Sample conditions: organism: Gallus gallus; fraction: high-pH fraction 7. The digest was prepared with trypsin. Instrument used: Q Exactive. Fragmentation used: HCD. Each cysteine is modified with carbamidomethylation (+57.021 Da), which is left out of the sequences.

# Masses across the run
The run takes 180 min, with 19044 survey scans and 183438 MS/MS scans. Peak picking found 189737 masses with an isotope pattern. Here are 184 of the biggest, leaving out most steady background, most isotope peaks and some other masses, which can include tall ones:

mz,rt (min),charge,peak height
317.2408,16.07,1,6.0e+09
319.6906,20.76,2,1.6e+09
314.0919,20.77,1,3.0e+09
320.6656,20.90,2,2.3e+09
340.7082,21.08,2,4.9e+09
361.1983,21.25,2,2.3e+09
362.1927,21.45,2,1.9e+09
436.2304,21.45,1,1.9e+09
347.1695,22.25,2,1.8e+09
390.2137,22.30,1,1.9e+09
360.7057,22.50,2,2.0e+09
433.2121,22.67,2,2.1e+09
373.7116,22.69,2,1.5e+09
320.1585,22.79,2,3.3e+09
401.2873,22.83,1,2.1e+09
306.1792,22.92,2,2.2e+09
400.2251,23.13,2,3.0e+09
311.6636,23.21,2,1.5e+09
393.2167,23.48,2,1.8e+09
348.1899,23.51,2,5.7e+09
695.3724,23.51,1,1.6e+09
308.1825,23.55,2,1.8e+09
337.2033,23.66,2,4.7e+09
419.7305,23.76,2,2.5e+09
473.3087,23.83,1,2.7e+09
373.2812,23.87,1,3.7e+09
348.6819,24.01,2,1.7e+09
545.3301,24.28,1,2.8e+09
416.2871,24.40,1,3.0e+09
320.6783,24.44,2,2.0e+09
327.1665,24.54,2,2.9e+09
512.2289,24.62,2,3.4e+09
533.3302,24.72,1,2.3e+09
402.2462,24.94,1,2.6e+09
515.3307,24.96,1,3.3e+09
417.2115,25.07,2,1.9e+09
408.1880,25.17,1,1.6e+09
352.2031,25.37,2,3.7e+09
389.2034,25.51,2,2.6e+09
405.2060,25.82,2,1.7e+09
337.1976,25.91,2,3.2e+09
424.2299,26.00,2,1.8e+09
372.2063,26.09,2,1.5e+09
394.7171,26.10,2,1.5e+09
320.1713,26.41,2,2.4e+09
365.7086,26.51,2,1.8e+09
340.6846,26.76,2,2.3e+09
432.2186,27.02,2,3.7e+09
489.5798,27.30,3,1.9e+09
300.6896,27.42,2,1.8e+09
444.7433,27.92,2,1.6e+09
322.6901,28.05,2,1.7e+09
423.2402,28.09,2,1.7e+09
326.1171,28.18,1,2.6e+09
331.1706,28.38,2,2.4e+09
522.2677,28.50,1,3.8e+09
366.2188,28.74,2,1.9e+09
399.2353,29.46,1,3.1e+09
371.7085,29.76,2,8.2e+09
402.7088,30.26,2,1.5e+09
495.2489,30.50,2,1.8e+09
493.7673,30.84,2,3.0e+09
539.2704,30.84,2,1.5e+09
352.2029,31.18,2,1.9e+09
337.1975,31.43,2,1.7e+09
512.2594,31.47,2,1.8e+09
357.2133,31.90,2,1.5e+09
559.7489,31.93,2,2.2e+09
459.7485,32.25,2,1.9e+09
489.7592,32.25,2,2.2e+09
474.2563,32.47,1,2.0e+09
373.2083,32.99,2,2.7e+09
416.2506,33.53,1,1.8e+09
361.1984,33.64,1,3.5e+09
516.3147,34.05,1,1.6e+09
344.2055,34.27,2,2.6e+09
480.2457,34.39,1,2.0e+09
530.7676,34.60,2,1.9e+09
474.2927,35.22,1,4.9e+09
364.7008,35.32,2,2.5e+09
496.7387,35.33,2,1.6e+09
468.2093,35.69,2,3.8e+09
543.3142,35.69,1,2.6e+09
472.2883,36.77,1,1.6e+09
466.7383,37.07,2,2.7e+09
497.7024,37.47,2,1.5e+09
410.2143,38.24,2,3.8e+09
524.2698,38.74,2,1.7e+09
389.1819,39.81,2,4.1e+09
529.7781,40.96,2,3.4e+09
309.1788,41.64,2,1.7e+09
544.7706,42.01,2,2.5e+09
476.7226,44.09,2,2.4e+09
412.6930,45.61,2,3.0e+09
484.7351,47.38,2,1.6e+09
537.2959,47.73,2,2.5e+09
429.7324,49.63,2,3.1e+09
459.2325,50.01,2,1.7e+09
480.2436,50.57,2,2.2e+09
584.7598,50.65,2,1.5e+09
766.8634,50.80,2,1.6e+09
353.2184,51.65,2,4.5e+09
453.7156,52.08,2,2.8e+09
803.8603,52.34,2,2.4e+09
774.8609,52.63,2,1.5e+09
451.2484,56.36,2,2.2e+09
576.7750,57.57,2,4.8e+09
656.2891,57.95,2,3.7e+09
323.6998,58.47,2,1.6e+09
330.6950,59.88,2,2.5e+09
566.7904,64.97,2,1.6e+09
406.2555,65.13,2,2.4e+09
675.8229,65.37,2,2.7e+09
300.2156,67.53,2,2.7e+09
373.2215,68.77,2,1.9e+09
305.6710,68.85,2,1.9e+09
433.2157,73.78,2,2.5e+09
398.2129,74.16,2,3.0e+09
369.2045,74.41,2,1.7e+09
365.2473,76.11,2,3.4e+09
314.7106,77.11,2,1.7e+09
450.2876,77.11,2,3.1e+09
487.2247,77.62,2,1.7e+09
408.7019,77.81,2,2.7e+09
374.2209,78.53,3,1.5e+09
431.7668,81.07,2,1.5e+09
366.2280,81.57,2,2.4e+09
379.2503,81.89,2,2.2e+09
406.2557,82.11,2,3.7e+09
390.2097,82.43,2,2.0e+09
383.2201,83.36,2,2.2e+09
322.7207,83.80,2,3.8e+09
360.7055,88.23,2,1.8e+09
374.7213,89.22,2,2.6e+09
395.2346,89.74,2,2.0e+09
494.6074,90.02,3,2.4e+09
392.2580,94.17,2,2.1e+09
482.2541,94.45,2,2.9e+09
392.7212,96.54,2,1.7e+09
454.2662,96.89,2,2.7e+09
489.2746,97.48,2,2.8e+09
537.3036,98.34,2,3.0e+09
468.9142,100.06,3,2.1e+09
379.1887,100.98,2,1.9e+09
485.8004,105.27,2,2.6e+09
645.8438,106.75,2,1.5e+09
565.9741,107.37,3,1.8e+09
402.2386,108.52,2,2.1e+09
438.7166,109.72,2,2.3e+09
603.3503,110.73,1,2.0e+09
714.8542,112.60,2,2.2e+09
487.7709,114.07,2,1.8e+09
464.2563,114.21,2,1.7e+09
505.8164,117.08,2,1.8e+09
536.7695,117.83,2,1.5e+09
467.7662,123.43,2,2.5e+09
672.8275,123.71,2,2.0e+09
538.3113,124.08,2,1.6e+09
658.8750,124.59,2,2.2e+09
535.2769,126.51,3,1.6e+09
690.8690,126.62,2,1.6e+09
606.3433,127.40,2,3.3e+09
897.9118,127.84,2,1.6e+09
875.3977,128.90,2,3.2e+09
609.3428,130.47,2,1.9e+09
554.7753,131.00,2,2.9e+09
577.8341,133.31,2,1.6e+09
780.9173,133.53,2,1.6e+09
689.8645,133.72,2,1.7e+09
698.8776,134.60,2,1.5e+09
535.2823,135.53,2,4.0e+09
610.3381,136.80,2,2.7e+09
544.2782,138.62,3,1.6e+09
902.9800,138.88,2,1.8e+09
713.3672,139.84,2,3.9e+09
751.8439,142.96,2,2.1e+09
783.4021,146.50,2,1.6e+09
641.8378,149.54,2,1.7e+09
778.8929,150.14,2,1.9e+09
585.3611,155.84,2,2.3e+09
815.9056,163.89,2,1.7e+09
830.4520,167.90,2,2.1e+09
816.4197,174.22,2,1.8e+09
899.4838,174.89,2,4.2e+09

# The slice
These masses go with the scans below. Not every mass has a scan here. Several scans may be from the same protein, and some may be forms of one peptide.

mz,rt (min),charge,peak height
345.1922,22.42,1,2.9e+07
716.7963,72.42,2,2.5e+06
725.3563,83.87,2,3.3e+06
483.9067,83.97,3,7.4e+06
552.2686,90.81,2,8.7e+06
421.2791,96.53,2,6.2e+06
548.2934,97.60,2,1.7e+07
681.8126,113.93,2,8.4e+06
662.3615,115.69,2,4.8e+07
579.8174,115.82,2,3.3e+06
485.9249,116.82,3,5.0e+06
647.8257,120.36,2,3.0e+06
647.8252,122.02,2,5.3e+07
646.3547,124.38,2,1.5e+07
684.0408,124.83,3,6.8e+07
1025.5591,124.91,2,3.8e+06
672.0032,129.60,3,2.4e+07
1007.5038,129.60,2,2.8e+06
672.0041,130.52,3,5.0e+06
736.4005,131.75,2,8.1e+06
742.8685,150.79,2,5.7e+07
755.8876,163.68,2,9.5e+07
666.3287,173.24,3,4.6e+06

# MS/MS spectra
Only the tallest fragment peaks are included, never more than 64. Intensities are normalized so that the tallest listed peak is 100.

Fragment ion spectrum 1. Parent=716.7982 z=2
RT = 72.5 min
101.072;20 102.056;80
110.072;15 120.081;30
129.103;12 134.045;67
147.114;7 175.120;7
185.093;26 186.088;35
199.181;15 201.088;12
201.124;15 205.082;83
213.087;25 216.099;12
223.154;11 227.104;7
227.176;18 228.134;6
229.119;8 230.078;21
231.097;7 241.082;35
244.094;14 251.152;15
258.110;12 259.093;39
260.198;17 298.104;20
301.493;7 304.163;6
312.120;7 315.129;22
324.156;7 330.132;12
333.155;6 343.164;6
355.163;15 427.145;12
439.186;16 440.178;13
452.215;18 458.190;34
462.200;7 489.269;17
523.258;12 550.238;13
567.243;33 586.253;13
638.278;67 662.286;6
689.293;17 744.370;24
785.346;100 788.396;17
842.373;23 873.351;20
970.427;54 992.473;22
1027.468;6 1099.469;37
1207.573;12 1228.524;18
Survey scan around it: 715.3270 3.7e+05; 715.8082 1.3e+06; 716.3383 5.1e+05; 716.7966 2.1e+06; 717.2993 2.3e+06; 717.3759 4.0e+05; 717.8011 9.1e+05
Peak identities: {"134.045": "y1 +D", "205.082": "y2 +A", "213.087": "b2 +DP", "439.186": "b4 +PE", "567.243": "b5 +Q", "638.278": "b6 +A", "785.346": "b7 +F", "842.373": "b8 +G", "970.427": "b9 +Q", "1099.469": "b10 +E", "1228.524": "b11 +E", "185.093": "a2", "186.088": "int GQ", "201.088": "int EA", "227.104": "int PE", "231.097": "int EE-CO", "241.082": "int EE-H2O", "258.110": "int EQ", "259.093": "int EE", "312.120": "int EEA-H2O", "315.129": "int GQE", "324.156": "int PPE", "330.132": "int EEA", "333.155": "int FGQ", "355.163": "int PEQ", "452.215": "int PPEQ", "458.190": "int QEEA", "462.200": "int FGQE", "101.072": "imm. Q", "102.056": "imm. E", "120.081": "imm. F"}
Possible identities: {"DPPEQAFGQEEAD": "99%"}

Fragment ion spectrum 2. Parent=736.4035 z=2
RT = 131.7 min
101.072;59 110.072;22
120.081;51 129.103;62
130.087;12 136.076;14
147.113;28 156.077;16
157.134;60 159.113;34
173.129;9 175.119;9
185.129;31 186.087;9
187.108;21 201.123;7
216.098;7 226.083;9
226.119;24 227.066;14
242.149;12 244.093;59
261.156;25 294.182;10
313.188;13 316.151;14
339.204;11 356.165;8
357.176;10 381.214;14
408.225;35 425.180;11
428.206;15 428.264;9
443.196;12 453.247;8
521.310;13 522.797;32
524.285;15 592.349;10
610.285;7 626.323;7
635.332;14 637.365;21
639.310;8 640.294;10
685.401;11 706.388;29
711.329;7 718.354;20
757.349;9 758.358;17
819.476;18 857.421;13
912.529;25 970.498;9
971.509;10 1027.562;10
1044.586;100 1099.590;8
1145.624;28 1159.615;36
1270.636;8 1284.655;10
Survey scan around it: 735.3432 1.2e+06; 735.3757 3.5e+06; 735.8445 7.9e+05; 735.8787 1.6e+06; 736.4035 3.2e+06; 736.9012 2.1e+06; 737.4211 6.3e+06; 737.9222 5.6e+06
Peak identities: {"147.113": "y1 +K", "261.156": "y2 +N", "408.225": "y3 +F", "521.310": "y4 +I", "592.349": "y5 +A", "706.388": "y6 +N", "819.476": "y7 +I", "1044.586": "y9 +PQ", "522.797": "y9++", "1159.615": "y10 +D", "185.129": "b2 +AL", "313.188": "b3 +Q", "129.103": "y1-H2O", "130.087": "y1-NH3", "1027.562": "y9-NH3", "1270.636": "y11-NH3", "635.332": "y11-H2O++", "157.134": "a2", "186.087": "int NA", "216.098": "int QD-CO", "226.119": "int PQ", "242.149": "int LQ", "244.093": "int QD", "339.204": "int PQI", "357.176": "int LQD", "453.247": "int PQIN", "524.285": "int PQINA", "637.365": "int PQINAI", "101.072": "imm. Q", "120.081": "imm. F"}
Possible identities: {"ALQDPQINAIFNK": "90%"}

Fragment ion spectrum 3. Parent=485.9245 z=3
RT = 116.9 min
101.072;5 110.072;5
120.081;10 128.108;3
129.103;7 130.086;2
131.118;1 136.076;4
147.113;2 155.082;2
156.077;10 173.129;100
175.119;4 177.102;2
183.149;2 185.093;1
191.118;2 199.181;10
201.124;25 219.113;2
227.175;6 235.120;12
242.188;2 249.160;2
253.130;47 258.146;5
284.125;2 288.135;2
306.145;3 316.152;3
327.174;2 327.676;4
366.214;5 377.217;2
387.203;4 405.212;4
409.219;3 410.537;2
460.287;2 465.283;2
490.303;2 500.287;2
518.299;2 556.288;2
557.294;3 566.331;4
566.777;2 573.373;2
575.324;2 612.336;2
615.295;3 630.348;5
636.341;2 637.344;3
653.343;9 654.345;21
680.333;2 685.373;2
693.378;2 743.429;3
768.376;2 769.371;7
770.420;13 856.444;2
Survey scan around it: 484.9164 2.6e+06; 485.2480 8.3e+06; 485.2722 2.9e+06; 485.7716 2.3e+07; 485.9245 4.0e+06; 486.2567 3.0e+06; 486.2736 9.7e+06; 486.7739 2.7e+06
Peak identities: {"175.119": "y1 +R", "409.219": "y3 +FS", "680.333": "y6 +GVD", "566.777": "y10++", "615.295": "y11++ +P", "410.537": "y11+++", "227.175": "b2 +LL", "199.181": "a2", "110.072": "imm. H", "120.081": "imm. F"}
Possible identities: {"LLPLDSHGVDFSR": "45%"}

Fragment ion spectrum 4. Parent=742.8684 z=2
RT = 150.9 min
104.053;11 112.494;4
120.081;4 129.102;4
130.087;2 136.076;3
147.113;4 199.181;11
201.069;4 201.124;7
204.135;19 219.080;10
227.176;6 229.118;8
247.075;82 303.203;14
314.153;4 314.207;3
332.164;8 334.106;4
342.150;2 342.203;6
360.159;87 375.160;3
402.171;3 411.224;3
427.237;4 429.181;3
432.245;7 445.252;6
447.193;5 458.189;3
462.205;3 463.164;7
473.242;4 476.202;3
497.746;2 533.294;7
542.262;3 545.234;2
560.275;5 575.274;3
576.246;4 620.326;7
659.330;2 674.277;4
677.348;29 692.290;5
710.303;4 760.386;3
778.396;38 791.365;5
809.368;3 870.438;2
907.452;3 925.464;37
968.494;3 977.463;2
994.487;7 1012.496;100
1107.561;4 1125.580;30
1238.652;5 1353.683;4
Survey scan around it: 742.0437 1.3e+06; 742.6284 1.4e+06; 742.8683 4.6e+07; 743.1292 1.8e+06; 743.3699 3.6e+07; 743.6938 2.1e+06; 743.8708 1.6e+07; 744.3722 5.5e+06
Peak identities: {"147.113": "y1 +K", "204.135": "y2 +G", "303.203": "y3 +V", "432.245": "y4 +E", "533.294": "y5 +T", "620.326": "y6 +S", "677.348": "y7 +G", "778.396": "y8 +T", "925.464": "y9 +F", "1012.496": "y10 +S", "1125.580": "y11 +L", "1353.683": "y13 +DL", "247.075": "b2 +MD", "360.159": "b3 +L", "473.242": "b4 +L", "560.275": "b5 +S", "129.102": "y1-H2O", "130.087": "y1-NH3", "659.330": "y7-H2O", "760.386": "y8-H2O", "907.452": "y9-H2O", "994.487": "y10-H2O", "497.746": "y10-H2O++", "1107.561": "y11-H2O", "342.150": "b3-H2O", "542.262": "b5-H2O", "219.080": "a2", "332.164": "a3", "199.181": "int LL-CO", "201.124": "int LS", "227.176": "int LL", "229.118": "int DL", "314.207": "int LLS", "342.203": "int DLL", "104.053": "imm. M", "120.081": "imm. F"}
Possible identities: {"MDLLSFTGSTEVGK": "99%"}

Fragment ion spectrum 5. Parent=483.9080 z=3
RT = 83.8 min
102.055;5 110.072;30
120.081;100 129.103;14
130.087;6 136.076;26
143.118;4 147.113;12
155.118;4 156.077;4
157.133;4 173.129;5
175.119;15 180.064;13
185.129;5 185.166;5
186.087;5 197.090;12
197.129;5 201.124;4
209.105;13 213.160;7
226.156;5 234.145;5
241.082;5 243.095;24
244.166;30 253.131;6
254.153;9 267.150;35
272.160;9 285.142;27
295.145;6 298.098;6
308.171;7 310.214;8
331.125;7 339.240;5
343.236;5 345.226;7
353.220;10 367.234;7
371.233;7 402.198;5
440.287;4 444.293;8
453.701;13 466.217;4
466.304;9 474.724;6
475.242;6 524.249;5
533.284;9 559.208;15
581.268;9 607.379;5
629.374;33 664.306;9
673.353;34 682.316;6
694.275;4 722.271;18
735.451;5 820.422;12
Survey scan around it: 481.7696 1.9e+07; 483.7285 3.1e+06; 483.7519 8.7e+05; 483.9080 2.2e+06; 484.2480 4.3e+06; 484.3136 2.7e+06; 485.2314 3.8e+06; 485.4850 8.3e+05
Peak identities: {"175.119": "y1 +R", "345.226": "y3 +AV", "444.293": "y4 +V", "629.374": "y6 +GQ", "298.098": "b2 +HC", "559.208": "b4 +FN", "722.271": "b5 +Y", "694.275": "a5", "524.249": "int FNYV", "110.072": "imm. H", "120.081": "imm. F", "136.076": "imm. Y"}
Possible identities: {"HCFNYVGQVAVR": "99%"}

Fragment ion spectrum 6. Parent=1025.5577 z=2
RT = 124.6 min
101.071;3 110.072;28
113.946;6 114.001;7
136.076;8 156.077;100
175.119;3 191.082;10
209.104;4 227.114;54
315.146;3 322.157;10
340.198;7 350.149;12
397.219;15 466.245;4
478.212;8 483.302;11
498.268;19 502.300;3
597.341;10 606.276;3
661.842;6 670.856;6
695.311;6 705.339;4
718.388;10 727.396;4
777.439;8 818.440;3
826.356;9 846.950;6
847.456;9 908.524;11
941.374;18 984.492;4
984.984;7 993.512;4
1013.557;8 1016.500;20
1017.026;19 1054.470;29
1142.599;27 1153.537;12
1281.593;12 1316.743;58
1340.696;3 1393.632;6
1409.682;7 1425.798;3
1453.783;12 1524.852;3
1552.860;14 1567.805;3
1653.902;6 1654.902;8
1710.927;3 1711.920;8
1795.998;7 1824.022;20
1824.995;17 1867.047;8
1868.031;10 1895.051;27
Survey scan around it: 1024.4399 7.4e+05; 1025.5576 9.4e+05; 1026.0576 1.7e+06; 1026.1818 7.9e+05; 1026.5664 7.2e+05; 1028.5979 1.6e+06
Peak identities: {"156.077": "y1 +H", "227.114": "y2 +A", "340.198": "y3 +L", "397.219": "y4 +G", "498.268": "y5 +T", "597.341": "y6 +V", "908.524": "y9 +PTI", "1567.805": "y15", "483.302": "b4", "1013.557": "b9", "1142.599": "b10 +E", "1340.696": "b12 +PT", "670.856": "b12++", "1453.783": "b13 +I", "727.396": "b13++", "1552.860": "b14 +V", "1653.902": "b15 +T", "1710.927": "b16 +G", "1824.022": "b17 +L", "1895.051": "b18 +A", "209.104": "y2-H2O", "661.842": "b12-H2O++", "718.388": "b13-H2O++", "818.440": "b15-H2O++", "846.950": "b16-H2O++", "847.456": "b16-NH3++", "1425.798": "a13", "1524.852": "a14", "1867.047": "a18", "110.072": "imm. H", "136.076": "imm. Y", "1654.902": "b15 isotope"}
Possible identities: {"VINRPGNYVEPTIVTGLAH": "99%"}

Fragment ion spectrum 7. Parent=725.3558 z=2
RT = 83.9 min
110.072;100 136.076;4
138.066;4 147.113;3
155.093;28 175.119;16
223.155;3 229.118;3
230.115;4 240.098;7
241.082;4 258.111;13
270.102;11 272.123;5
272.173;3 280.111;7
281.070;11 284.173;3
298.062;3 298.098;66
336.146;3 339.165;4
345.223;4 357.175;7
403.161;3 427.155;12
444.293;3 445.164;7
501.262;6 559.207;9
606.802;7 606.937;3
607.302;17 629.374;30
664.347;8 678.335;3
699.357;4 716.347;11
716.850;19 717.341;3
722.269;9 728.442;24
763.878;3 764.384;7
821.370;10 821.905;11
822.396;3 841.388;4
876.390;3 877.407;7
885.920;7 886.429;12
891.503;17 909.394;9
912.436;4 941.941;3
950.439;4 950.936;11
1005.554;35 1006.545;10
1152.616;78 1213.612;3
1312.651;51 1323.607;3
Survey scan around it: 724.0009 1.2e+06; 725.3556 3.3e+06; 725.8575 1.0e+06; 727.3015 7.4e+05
The same neutral mass as scan 5, in a different charge state and at about the same time. The peaks in common include that scan's b2, b4, b5, y1, y3, y4 and y6.
Peak identities: {"175.119": "y1 +R", "345.223": "y3 +AV", "444.293": "y4 +V", "629.374": "y6 +GQ", "728.442": "y7 +V", "891.503": "y8 +Y", "1005.554": "y9 +N", "1152.616": "y10 +F", "1312.651": "y11 +C", "298.098": "b2 +HC", "445.164": "b3 +F", "559.207": "b4 +N", "722.269": "b5 +Y", "427.155": "b3-H2O", "270.102": "a2", "716.347": "prec-H2O++", "716.850": "prec-NH3++", "110.072": "imm. H", "136.076": "imm. Y"}
Possible identities: {"HCFNYVGQVAVR": "99%"}

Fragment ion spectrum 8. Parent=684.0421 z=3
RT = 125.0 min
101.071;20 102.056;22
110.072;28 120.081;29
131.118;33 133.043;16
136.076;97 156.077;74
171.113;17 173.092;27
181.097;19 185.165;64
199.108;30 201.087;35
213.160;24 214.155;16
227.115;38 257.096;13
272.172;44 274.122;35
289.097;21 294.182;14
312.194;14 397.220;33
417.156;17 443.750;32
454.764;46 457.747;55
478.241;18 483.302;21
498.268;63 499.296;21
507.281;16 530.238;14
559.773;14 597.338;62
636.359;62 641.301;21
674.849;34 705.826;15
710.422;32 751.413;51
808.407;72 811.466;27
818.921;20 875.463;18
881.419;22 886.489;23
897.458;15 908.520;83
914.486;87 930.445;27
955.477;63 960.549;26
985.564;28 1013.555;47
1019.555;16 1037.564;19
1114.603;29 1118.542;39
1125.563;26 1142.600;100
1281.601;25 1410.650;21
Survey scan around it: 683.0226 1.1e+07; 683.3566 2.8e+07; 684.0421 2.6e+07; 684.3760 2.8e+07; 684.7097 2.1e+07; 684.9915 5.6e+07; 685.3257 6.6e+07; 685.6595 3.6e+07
Same neutral mass as scan 6, in a different charge state and at about the same time. Shared peaks include scan 6's b9, b10, y1, y2, y4, y5, y6 and y9.
Peak identities: {"156.077": "y1 +H", "227.115": "y2 +A", "397.220": "y4 +GL", "498.268": "y5 +T", "597.338": "y6 +V", "710.422": "y7 +I", "811.466": "y8 +T", "908.520": "y9 +P", "454.764": "y9++", "1037.564": "y10 +E", "213.160": "b2 +VI", "483.302": "b4 +NR", "914.486": "b8", "457.747": "b8++", "1013.555": "b9 +V", "507.281": "b9++", "1142.600": "b10 +E", "1019.555": "y10-H2O", "897.458": "b8-NH3", "1125.563": "b10-NH3", "185.165": "a2", "886.489": "a8", "985.564": "a9", "1114.603": "a10", "171.113": "int GL", "181.097": "int PT-H2O", "199.108": "int PT", "294.182": "int PTI-H2O", "312.194": "int PTI", "102.056": "imm. E", "110.072": "imm. H", "136.076": "imm. Y"}
Possible identities: {"VINRPGNYVEPTIVTGLAH": "99%"}

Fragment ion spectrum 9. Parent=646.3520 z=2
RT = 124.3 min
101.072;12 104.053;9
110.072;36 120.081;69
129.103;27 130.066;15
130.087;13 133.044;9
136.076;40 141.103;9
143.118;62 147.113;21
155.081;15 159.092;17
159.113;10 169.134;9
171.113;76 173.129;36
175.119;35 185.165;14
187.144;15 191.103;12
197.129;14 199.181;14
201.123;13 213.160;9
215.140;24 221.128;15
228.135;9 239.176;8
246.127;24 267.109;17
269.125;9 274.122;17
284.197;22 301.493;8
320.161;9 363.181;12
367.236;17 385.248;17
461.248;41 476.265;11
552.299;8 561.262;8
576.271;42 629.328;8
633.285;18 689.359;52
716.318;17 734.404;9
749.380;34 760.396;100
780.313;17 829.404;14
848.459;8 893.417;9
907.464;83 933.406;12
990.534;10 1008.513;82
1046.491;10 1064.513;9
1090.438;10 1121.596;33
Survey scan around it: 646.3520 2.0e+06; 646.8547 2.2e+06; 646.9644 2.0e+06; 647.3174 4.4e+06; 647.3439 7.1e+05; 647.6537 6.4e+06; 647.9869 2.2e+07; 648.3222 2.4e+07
Peak identities: {"175.119": "y1 +R", "461.248": "y4 +SAQ", "576.271": "y5 +D", "689.359": "y6 +I", "760.396": "y7 +A", "907.464": "y8 +F", "1008.513": "y9 +T", "1121.596": "y10 +L", "171.113": "b2 +AV", "284.197": "b3 +L", "385.248": "b4 +T", "552.299": "y10-H2O++", "367.236": "b4-H2O", "143.118": "a2", "185.165": "int VL-CO", "187.144": "int LT-CO", "197.129": "int LT-H2O", "213.160": "int VL", "215.140": "int LT", "320.161": "int TFA", "101.072": "imm. Q", "120.081": "imm. F"}
Possible identities: {"AVLTFAIDSAQR": "99%"}

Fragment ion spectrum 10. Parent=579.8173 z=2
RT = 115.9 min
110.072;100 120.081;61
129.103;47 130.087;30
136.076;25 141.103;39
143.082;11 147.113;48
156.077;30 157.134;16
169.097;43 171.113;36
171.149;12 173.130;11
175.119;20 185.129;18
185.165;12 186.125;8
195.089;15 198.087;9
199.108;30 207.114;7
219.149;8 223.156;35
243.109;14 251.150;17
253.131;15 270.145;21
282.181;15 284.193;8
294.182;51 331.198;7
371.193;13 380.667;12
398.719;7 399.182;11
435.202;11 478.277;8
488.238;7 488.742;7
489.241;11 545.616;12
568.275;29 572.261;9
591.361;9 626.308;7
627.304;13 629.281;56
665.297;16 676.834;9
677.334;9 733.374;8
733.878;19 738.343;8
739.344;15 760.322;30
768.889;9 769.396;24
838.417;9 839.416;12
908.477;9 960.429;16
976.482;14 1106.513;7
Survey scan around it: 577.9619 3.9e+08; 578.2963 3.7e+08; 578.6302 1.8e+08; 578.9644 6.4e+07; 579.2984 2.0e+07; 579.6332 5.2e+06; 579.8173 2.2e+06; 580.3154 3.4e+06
Peak identities: {"156.077": "y1 +H", "243.109": "y2 +S", "568.275": "y5 +PLD", "908.477": "y8 +NLL", "251.150": "b2 +HI", "478.277": "b4 +NL", "591.361": "b5 +L", "223.156": "a2", "110.072": "imm. H"}
Possible identities: {"HINLLPLDSH": "55%"}

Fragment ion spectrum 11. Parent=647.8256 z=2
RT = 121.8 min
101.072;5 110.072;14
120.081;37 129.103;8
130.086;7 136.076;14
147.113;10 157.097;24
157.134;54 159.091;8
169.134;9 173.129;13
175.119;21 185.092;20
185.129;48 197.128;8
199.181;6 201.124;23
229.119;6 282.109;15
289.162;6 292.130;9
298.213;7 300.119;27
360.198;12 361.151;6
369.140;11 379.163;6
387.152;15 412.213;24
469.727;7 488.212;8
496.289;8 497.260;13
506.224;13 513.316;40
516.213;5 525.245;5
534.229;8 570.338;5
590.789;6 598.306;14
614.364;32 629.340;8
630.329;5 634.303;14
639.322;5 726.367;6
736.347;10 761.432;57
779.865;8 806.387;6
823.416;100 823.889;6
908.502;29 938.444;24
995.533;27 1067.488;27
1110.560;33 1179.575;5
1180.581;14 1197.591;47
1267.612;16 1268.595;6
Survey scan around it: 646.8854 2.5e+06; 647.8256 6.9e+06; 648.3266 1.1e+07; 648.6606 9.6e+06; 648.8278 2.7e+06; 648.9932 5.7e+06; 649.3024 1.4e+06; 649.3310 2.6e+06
Peak identities: {"175.119": "y1 +R", "513.316": "y4 +PLQ", "614.364": "y5 +T", "761.432": "y6 +F", "908.502": "y7 +F", "995.533": "y8 +S", "1110.560": "y9 +D", "1197.591": "y10 +S", "185.092": "b2 +PS", "300.119": "b3 +D", "387.152": "b4 +S", "496.289": "y4-NH3", "1179.575": "y10-H2O", "590.789": "y10-NH3++", "282.109": "b3-H2O", "369.140": "b4-H2O", "516.213": "b5-H2O", "157.097": "a2", "101.072": "imm. Q", "120.081": "imm. F"}
Possible identities: {"PSDSFFTPLQR": "99%"}

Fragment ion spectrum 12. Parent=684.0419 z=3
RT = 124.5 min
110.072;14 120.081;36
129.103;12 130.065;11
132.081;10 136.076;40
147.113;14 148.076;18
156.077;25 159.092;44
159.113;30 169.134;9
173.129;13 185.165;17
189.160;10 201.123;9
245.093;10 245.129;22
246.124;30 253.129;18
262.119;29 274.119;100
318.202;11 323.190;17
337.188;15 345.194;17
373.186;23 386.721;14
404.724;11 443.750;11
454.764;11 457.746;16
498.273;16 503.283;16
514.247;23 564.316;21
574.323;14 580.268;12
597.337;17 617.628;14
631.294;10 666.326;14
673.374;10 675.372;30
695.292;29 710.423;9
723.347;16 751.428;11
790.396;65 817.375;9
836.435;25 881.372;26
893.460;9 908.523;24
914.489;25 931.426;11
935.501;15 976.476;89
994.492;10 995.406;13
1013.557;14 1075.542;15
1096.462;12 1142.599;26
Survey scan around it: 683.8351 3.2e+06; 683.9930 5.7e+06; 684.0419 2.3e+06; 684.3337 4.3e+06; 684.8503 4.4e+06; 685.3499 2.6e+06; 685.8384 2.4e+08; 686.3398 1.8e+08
Same precursor as scan 8. The peaks in common include that scan's b9, b10, y1, y5, y6, y7, y9 and y9++.
Peak identities: {"156.077": "y1 +H", "498.273": "y5", "597.337": "y6 +V", "710.423": "y7 +I", "908.523": "y9 +PT", "454.764": "y9++", "751.428": "b7", "914.489": "b8 +Y", "457.746": "b8++", "1013.557": "b9 +V", "1142.599": "b10 +E", "185.165": "a2", "110.072": "imm. H", "136.076": "imm. Y"}
Possible identities: {"VINRPGNYVEPTIVTGLAH": "90%"}

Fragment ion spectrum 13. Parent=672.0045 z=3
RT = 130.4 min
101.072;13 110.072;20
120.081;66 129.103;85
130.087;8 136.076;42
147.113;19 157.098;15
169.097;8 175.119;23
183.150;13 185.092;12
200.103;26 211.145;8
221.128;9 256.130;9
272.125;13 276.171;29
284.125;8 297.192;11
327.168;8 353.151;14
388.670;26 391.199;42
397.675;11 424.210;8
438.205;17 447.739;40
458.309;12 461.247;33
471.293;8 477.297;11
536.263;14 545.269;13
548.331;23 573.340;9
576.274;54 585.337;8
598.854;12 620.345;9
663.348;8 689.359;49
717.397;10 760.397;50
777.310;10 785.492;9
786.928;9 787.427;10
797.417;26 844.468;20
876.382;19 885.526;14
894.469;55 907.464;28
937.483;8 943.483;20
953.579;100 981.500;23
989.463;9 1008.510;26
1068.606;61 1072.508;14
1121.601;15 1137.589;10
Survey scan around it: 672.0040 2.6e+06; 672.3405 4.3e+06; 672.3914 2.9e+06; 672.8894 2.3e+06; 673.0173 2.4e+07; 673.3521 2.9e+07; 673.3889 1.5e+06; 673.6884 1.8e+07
Relative to scan 9, the neutral mass is about 722.30 Da heavier. The peaks in common include scan 9's y1, y4, y5, y6, y7, y8, y9 and y10.
Peak identities: {"175.119": "y1 +R", "461.247": "y4 +SAQ", "576.274": "y5 +D", "689.359": "y6 +I", "760.397": "y7 +A", "907.464": "y8 +F", "1008.510": "y9 +T", "1121.601": "y10 +L", "943.483": "y17++", "397.675": "b7++", "353.151": "b6-H2O++", "777.310": "b7-NH3", "388.670": "b7-H2O++", "876.382": "b8-NH3", "438.205": "b8-H2O++", "989.463": "b9-NH3", "545.269": "b10-H2O++", "101.072": "a1", "110.072": "imm. H", "120.081": "imm. F"}
Possible identities: {"QEQEAHAVLTFAIDSAQR": "99%"}

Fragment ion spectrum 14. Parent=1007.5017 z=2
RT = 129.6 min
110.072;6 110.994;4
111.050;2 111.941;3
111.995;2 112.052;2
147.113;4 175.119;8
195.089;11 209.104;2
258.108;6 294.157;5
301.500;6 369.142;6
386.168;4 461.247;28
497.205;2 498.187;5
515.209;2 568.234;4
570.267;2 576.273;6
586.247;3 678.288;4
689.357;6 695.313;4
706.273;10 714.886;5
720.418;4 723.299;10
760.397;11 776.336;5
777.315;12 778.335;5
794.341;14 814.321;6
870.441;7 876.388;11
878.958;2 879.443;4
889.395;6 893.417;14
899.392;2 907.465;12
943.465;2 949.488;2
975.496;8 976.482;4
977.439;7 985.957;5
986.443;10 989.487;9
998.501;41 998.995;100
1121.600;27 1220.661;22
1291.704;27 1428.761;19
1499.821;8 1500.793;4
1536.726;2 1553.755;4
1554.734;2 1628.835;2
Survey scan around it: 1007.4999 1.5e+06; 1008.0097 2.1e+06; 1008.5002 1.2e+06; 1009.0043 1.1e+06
The same neutral mass as scan 13, in a different charge state. The peaks in common include that scan's y1, y4, y5, y6, y7, y8, y10 and y17++.
Peak identities: {"175.119": "y1 +R", "461.247": "y4 +SAQ", "576.273": "y5 +D", "689.357": "y6 +I", "760.397": "y7 +A", "907.465": "y8 +F", "1121.600": "y10 +LT", "1220.661": "y11 +V", "1291.704": "y12 +A", "1428.761": "y13 +H", "714.886": "y13++", "1628.835": "y15 +EA", "878.958": "y16++ +Q", "943.465": "y17++ +E", "258.108": "b2 +QE", "386.168": "b3 +Q", "515.209": "b4 +E", "586.247": "b5 +A", "723.299": "b6 +H", "794.341": "b7 +A", "893.417": "b8 +V", "1553.755": "b14", "870.441": "y16-NH3++", "369.142": "b3-NH3", "497.205": "b4-H2O", "498.187": "b4-NH3", "568.234": "b5-H2O", "706.273": "b6-NH3", "776.336": "b7-H2O", "777.315": "b7-NH3", "876.388": "b8-NH3", "1536.726": "b14-NH3", "695.313": "a6", "998.501": "prec-H2O++", "998.995": "prec-NH3++", "209.104": "int AH", "110.072": "imm. H"}
Possible identities: {"QEQEAHAVLTFAIDSAQR": "99%"}

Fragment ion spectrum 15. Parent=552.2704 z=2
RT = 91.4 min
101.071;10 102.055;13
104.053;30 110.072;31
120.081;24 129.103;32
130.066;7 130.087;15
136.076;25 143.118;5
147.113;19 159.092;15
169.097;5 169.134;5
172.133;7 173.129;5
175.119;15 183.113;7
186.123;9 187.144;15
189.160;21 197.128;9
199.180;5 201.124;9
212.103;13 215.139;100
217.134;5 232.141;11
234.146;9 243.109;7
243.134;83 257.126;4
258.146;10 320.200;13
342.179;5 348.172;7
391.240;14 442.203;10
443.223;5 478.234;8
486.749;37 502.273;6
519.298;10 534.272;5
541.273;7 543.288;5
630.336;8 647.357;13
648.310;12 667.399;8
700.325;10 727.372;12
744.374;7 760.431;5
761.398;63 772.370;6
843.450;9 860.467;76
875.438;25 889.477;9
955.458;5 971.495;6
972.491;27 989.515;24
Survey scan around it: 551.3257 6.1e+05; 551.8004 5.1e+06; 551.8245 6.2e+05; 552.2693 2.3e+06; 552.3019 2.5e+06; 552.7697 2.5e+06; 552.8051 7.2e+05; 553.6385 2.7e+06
Peak identities: {"147.113": "y1 +K", "234.146": "y2 +S", "534.272": "y4 +NW", "648.310": "y5 +N", "761.398": "y6 +L", "875.438": "y7 +N", "972.491": "y8 +P", "486.749": "y8++", "129.103": "y1-H2O", "130.087": "y1-NH3", "744.374": "y6-NH3", "955.458": "y8-NH3", "478.234": "y8-NH3++", "342.179": "int NLN", "104.053": "imm. M", "159.092": "imm. W"}
Possible identities: {"MPNLNNWSK": "99%"}

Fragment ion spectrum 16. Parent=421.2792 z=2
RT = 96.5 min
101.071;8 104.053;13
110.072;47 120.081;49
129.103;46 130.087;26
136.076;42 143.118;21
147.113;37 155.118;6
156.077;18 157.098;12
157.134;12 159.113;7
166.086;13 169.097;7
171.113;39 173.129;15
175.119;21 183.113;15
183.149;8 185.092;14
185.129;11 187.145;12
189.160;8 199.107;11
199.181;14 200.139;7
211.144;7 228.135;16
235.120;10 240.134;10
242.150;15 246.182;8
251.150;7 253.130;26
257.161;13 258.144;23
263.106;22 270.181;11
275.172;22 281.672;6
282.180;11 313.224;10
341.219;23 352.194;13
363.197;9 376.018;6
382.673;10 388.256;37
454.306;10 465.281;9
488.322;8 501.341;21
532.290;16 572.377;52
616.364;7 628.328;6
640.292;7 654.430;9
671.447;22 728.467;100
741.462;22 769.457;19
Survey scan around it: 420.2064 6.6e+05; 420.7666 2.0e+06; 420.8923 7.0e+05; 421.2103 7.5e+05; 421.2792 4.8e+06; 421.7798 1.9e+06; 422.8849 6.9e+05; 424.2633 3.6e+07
Peak identities: {"147.113": "y1 +K", "275.172": "y2 +Q", "388.256": "y3 +L", "501.341": "y4 +I", "572.377": "y5 +A", "671.447": "y6 +V", "728.467": "y7 +G", "171.113": "b2 +IG", "270.181": "b3 +V", "341.219": "b4 +A", "454.306": "b5 +I", "129.103": "y1-H2O", "130.087": "y1-NH3", "257.161": "y2-H2O", "258.144": "y2-NH3", "143.118": "a2", "313.224": "a4", "228.135": "int GVA", "101.071": "imm. Q"}
Possible identities: {"IGVAILQK": "99%"}

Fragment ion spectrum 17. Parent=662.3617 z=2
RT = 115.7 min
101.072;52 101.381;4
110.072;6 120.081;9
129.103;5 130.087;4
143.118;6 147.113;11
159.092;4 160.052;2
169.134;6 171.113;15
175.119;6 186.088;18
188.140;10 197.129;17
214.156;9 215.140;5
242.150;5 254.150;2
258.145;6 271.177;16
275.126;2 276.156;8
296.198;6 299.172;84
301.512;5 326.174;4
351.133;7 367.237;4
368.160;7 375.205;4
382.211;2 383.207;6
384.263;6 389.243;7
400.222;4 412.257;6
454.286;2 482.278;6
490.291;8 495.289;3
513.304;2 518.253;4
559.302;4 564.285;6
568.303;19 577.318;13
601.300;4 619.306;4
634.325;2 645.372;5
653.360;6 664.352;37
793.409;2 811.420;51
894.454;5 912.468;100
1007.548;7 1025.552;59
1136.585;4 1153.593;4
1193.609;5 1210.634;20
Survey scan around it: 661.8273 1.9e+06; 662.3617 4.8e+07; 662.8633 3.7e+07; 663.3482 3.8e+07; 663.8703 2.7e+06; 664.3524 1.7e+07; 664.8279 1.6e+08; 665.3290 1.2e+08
Peak identities: {"147.113": "y1 +K", "276.156": "y2 +E", "389.243": "y3 +L", "490.291": "y4 +T", "577.318": "y5 +S", "664.352": "y6 +S", "811.420": "y7 +F", "912.468": "y8 +T", "1025.552": "y9 +L", "1210.634": "y11 +GQ", "171.113": "b2 +LG", "299.172": "b3 +Q", "412.257": "b4 +L", "513.304": "b5 +T", "129.103": "y1-H2O", "130.087": "y1-NH3", "258.145": "y2-H2O", "793.409": "y7-H2O", "894.454": "y8-H2O", "1007.548": "y9-H2O", "1136.585": "y10-NH3", "568.303": "y10-H2O++", "1193.609": "y11-NH3", "495.289": "b5-H2O", "143.118": "a2", "271.177": "a3", "384.263": "a4", "653.360": "prec-H2O++", "186.088": "int GQ", "197.129": "int LT-H2O", "214.156": "int QL-CO", "215.140": "int LT", "242.150": "int QL", "400.222": "int GQLT", "101.072": "imm. Q", "120.081": "imm. F"}
Possible identities: {"LGQLTFSSTLEK": "99%"}

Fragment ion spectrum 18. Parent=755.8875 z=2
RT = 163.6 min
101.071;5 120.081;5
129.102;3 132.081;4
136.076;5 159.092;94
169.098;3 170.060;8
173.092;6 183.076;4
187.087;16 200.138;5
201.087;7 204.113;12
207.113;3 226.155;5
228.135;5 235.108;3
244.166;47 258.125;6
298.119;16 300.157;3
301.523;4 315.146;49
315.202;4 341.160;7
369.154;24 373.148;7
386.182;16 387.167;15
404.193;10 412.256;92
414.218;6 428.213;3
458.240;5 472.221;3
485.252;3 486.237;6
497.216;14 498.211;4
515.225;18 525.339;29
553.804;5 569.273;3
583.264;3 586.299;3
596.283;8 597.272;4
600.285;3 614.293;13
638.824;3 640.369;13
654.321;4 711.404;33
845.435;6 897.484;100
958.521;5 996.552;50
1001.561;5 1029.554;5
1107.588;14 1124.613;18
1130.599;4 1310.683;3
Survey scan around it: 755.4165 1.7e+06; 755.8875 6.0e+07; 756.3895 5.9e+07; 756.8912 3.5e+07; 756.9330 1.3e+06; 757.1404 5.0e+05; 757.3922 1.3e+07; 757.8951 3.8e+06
Peak identities: {"244.166": "y2 +PK", "315.202": "y3 +A", "412.256": "y4 +P", "525.339": "y5 +I", "640.369": "y6 +D", "711.404": "y7 +A", "897.484": "y8 +W", "996.552": "y9 +V", "1124.613": "y10 +Q", "1310.683": "y11 +W", "201.087": "b2 +EA", "387.167": "b3 +W", "515.225": "b4 +Q", "614.293": "b5 +V", "129.102": "y1-H2O", "226.155": "y2-H2O", "1107.588": "y10-NH3", "553.804": "y10-H2O++", "183.076": "b2-H2O", "369.154": "b3-H2O", "497.216": "b4-H2O", "596.283": "b5-H2O", "597.272": "b5-NH3", "173.092": "a2", "586.299": "a5", "169.098": "int PA", "200.138": "int QV-CO", "228.135": "int QV", "258.125": "int AW", "300.157": "int ADI", "315.146": "int WQ", "373.148": "int WAD", "386.182": "int AWQ", "472.221": "int VWAD", "485.252": "int AWQV", "486.237": "int WADI", "101.071": "imm. Q", "159.092": "imm. W"}
Possible identities: {"EAWQVWADIPAPK": "99%"}

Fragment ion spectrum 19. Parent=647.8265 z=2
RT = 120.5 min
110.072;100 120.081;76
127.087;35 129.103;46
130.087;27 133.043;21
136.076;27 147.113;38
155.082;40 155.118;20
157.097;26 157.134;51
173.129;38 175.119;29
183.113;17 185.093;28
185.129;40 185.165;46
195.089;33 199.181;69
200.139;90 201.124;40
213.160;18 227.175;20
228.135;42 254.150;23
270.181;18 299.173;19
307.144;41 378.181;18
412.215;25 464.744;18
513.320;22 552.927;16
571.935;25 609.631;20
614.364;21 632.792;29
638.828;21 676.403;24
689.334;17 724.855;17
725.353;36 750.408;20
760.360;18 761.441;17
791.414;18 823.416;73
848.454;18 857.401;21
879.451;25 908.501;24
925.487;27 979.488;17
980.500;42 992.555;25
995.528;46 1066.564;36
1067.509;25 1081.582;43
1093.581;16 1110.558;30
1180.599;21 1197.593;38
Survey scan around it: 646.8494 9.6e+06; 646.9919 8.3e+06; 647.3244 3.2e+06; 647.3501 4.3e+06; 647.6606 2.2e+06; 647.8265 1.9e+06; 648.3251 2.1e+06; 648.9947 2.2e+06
Same precursor as scan 11. Shared peaks include scan 11's y1, y4, y5, y6, y7, y8, y9 and y10.
Peak identities: {"175.119": "y1 +R", "513.320": "y4 +PLQ", "614.364": "y5 +T", "761.441": "y6 +F", "908.501": "y7 +F", "995.528": "y8 +S", "1110.558": "y9 +D", "1197.593": "y10 +S", "185.093": "b2 +PS", "299.173": "y5-NH3++", "157.097": "a2", "638.828": "prec-H2O++", "120.081": "imm. F"}
Possible identities: {"PSDSFFTPLQR": "99%"}

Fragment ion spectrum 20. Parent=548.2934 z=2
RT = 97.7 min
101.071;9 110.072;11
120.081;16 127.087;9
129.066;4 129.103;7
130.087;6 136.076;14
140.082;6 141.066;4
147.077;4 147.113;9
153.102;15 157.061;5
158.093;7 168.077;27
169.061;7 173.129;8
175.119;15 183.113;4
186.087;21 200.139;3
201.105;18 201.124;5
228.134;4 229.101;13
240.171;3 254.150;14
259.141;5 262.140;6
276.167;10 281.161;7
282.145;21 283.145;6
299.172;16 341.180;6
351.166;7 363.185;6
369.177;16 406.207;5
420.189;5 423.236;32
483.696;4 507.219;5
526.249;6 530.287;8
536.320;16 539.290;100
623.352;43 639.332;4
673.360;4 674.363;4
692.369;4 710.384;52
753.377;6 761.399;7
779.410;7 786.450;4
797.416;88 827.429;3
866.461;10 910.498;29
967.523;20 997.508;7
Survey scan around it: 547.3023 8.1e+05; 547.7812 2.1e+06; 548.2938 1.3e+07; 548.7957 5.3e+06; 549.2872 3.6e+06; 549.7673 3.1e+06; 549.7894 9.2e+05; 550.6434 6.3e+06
Peak identities: {"175.119": "y1 +R", "276.167": "y2 +T", "423.236": "y3 +F", "536.320": "y4 +I", "623.352": "y5 +S", "710.384": "y6 +S", "797.416": "y7 +S", "910.498": "y8 +L", "967.523": "y9 +G", "186.087": "b2 +QG", "299.172": "b3 +L", "259.141": "y2-NH3", "406.207": "y3-NH3", "692.369": "y6-H2O", "779.410": "y7-H2O", "168.077": "b2-H2O", "169.061": "b2-NH3", "281.161": "b3-H2O", "282.145": "b3-NH3", "369.177": "b4-NH3", "101.071": "a1", "158.093": "a2", "539.290": "prec-H2O++", "173.129": "int LS-CO", "183.113": "int LS-H2O", "201.124": "int LS", "120.081": "imm. F"}
Possible identities: {"QGLSSSIFTR": "99%"}

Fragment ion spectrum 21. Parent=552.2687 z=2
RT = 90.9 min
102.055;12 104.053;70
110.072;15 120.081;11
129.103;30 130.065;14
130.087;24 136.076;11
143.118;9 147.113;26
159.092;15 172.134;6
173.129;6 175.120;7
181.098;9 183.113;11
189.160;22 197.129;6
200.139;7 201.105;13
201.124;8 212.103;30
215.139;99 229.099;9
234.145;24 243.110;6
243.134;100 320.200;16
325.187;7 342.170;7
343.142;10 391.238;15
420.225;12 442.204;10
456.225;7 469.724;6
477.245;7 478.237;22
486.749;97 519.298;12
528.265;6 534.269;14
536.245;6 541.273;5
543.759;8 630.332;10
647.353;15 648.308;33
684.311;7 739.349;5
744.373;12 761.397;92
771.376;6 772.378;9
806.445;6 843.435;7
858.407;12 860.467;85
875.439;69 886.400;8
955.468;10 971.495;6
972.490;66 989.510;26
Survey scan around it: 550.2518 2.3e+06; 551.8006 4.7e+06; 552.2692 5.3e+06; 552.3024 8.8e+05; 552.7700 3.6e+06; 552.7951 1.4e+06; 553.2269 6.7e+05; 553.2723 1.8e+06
The same precursor as scan 15. Shared peaks include scan 15's y1, y2, y4, y5, y6, y7, y8 and y8++.
Peak identities: {"147.113": "y1 +K", "234.145": "y2 +S", "420.225": "y3 +W", "534.269": "y4 +N", "648.308": "y5 +N", "761.397": "y6 +L", "875.439": "y7 +N", "972.490": "y8 +P", "486.749": "y8++", "229.099": "b2 +MP", "343.142": "b3 +N", "456.225": "b4 +L", "684.311": "b6 +NN", "129.103": "y1-H2O", "130.087": "y1-NH3", "744.373": "y6-NH3", "858.407": "y7-NH3", "955.468": "y8-NH3", "478.237": "y8-NH3++", "201.105": "a2", "543.759": "prec-NH3++", "212.103": "int PN", "325.187": "int PNL", "739.349": "int PNLNNW", "104.053": "imm. M", "159.092": "imm. W"}
Possible identities: {"MPNLNNWSK": "99%"}

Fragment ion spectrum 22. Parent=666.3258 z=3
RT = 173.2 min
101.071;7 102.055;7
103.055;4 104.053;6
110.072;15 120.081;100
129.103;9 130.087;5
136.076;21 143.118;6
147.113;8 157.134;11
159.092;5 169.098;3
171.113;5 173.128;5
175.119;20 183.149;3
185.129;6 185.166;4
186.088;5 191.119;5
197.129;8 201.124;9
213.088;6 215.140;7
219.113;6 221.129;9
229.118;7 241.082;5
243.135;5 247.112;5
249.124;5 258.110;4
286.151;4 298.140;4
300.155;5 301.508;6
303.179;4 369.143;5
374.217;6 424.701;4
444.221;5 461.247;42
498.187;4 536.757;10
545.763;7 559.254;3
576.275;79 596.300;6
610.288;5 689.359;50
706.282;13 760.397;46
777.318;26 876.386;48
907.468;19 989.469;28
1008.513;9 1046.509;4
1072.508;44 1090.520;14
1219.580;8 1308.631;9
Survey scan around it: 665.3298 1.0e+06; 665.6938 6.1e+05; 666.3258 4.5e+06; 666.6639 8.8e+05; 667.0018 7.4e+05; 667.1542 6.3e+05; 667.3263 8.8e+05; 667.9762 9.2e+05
Compared with scan 14, this peptide measures about 17.03 Da lighter. Recurring here: scan 14's y1, y4, y5, y6, y7 and y8. Shifted by that mass: scan 14's b2 to 241.082, b3 to 369.143, b4 to 498.187, b6 to 706.282, b7 to 777.318.
Peak identities: {"175.119": "y1 +R", "303.179": "y2 +Q", "374.217": "y3 +A", "461.247": "y4 +S", "576.275": "y5 +D", "689.359": "y6 +I", "760.397": "y7 +A", "907.468": "y8 +F", "1008.513": "y9 +T", "241.082": "b2 +(-17.03)-QE", "369.143": "b3 +Q", "498.187": "b4 +E", "706.282": "b6 +AH", "777.318": "b7 +A", "876.386": "b8 +V", "989.469": "b9 +L", "1090.520": "b10 +T", "545.763": "b10++", "1308.631": "b12 +FA", "286.151": "y2-NH3", "444.221": "y4-NH3", "1072.508": "b10-H2O", "536.757": "b10-H2O++", "1219.580": "b11-H2O", "610.288": "b11-H2O++", "213.088": "a2", "143.118": "int AV-CO", "157.134": "int AI-CO", "171.113": "int AV", "185.129": "int AI", "191.119": "int FA-CO", "197.129": "int LT-H2O", "201.124": "int ID-CO", "215.140": "int LT", "219.113": "int FA", "221.129": "int TF-CO", "229.118": "int ID", "249.124": "int TF", "258.110": "int EQ", "300.155": "int AID", "101.071": "imm. Q", "102.055": "imm. E", "110.072": "imm. H", "120.081": "imm. F"}
Possible identities: {"(-17.03)-QEQEAHAVLTFAIDSAQR": "99%"}

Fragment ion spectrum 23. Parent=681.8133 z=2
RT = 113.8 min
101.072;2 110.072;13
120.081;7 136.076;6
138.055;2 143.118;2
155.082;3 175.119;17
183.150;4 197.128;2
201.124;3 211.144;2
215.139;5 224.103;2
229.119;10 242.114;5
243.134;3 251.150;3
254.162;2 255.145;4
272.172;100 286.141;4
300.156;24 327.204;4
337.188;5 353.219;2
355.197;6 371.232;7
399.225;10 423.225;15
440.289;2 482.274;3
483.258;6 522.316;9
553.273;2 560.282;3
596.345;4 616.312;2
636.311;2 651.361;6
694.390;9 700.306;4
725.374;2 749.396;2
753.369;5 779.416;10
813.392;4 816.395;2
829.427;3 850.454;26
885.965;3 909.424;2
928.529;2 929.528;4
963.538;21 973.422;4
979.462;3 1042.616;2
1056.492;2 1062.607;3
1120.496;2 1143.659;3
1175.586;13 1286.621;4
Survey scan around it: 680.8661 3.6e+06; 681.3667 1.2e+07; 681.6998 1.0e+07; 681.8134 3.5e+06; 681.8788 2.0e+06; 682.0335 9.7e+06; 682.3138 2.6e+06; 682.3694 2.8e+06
Peak identities: {"175.119": "y1 +R", "553.273": "y4 +NTY", "700.306": "y5 +M(+15.99)", "813.392": "y6 +I", "973.422": "y7 +C", "1120.496": "y8 +F", "243.134": "b2 +EL", "636.311": "y5-CH4SO", "749.396": "y6-CH4SO", "909.424": "y7-CH4SO", "1056.492": "y8-CH4SO", "215.139": "a2", "120.081": "imm. F", "136.076": "imm. Y"}
Possible identities: {"ELFCIM(+15.99)NTYR": "85%"}

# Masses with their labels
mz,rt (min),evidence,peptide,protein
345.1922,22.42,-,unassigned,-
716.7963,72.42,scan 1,DPPEQAFGQEEAD,UTP25
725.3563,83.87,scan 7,HCFNYVGQVAVR,UTP25
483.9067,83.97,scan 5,HCFNYVGQVAVR,UTP25
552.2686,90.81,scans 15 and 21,MPNLNNWSK,UTP25
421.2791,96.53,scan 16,IGVAILQK,UTP25
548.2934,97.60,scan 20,QGLSSSIFTR,ALDH7A1
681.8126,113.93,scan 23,ELFCIM(+15.99)NTYR,UTP25
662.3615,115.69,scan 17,LGQLTFSSTLEK,UTP25
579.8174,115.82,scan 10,HINLLPLDSH (uncertain),"UTP25, if the peptide is right"
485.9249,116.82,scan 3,LLPLDSHGVDFSR (only a guess),"UTP25, if the peptide is right"
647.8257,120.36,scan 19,PSDSFFTPLQR,UTP25
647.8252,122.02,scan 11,PSDSFFTPLQR,UTP25
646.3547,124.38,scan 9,AVLTFAIDSAQR,EXOSC5
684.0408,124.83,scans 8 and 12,VINRPGNYVEPTIVTGLAH,ALDH7A1
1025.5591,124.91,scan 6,VINRPGNYVEPTIVTGLAH,ALDH7A1
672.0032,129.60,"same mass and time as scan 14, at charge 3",QEQEAHAVLTFAIDSAQR,EXOSC5
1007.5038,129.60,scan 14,QEQEAHAVLTFAIDSAQR,EXOSC5
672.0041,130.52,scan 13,QEQEAHAVLTFAIDSAQR,EXOSC5
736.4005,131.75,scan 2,ALQDPQINAIFNK,UTP25
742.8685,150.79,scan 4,MDLLSFTGSTEVGK,ALDH7A1
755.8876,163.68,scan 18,EAWQVWADIPAPK,ALDH7A1
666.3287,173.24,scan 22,(-17.03)-QEQEAHAVLTFAIDSAQR,EXOSC5

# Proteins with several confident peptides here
- Scans 1, 2, 5, 7, 11, 15, 16, 17, 19, 21 and 23: 8 peptides of U3 small nucleolar RNA-associated protein 25 homolog (UTP25, Q5ZLG3). These scans cover residues 136-148, 236-247, 286-306, 442-449, 533-541 and 551-575 of its 772 residues. Scans 3 and 10 may belong here too.
- Scans 4, 6, 8, 12, 18 and 20: 4 peptides of Alpha-aminoadipic semialdehyde dehydrogenase (ALDH7A1, A0A8V0X4A6). These scans cover residues 94-106, 264-277, 398-416 and 450-459 of its 536 residues.
- Scans 9, 13, 14 and 22: 2 peptides of Exosome complex component RRP46 (EXOSC5, A0A8V0XXJ3). These scans cover residues 162-179 of its 224 residues.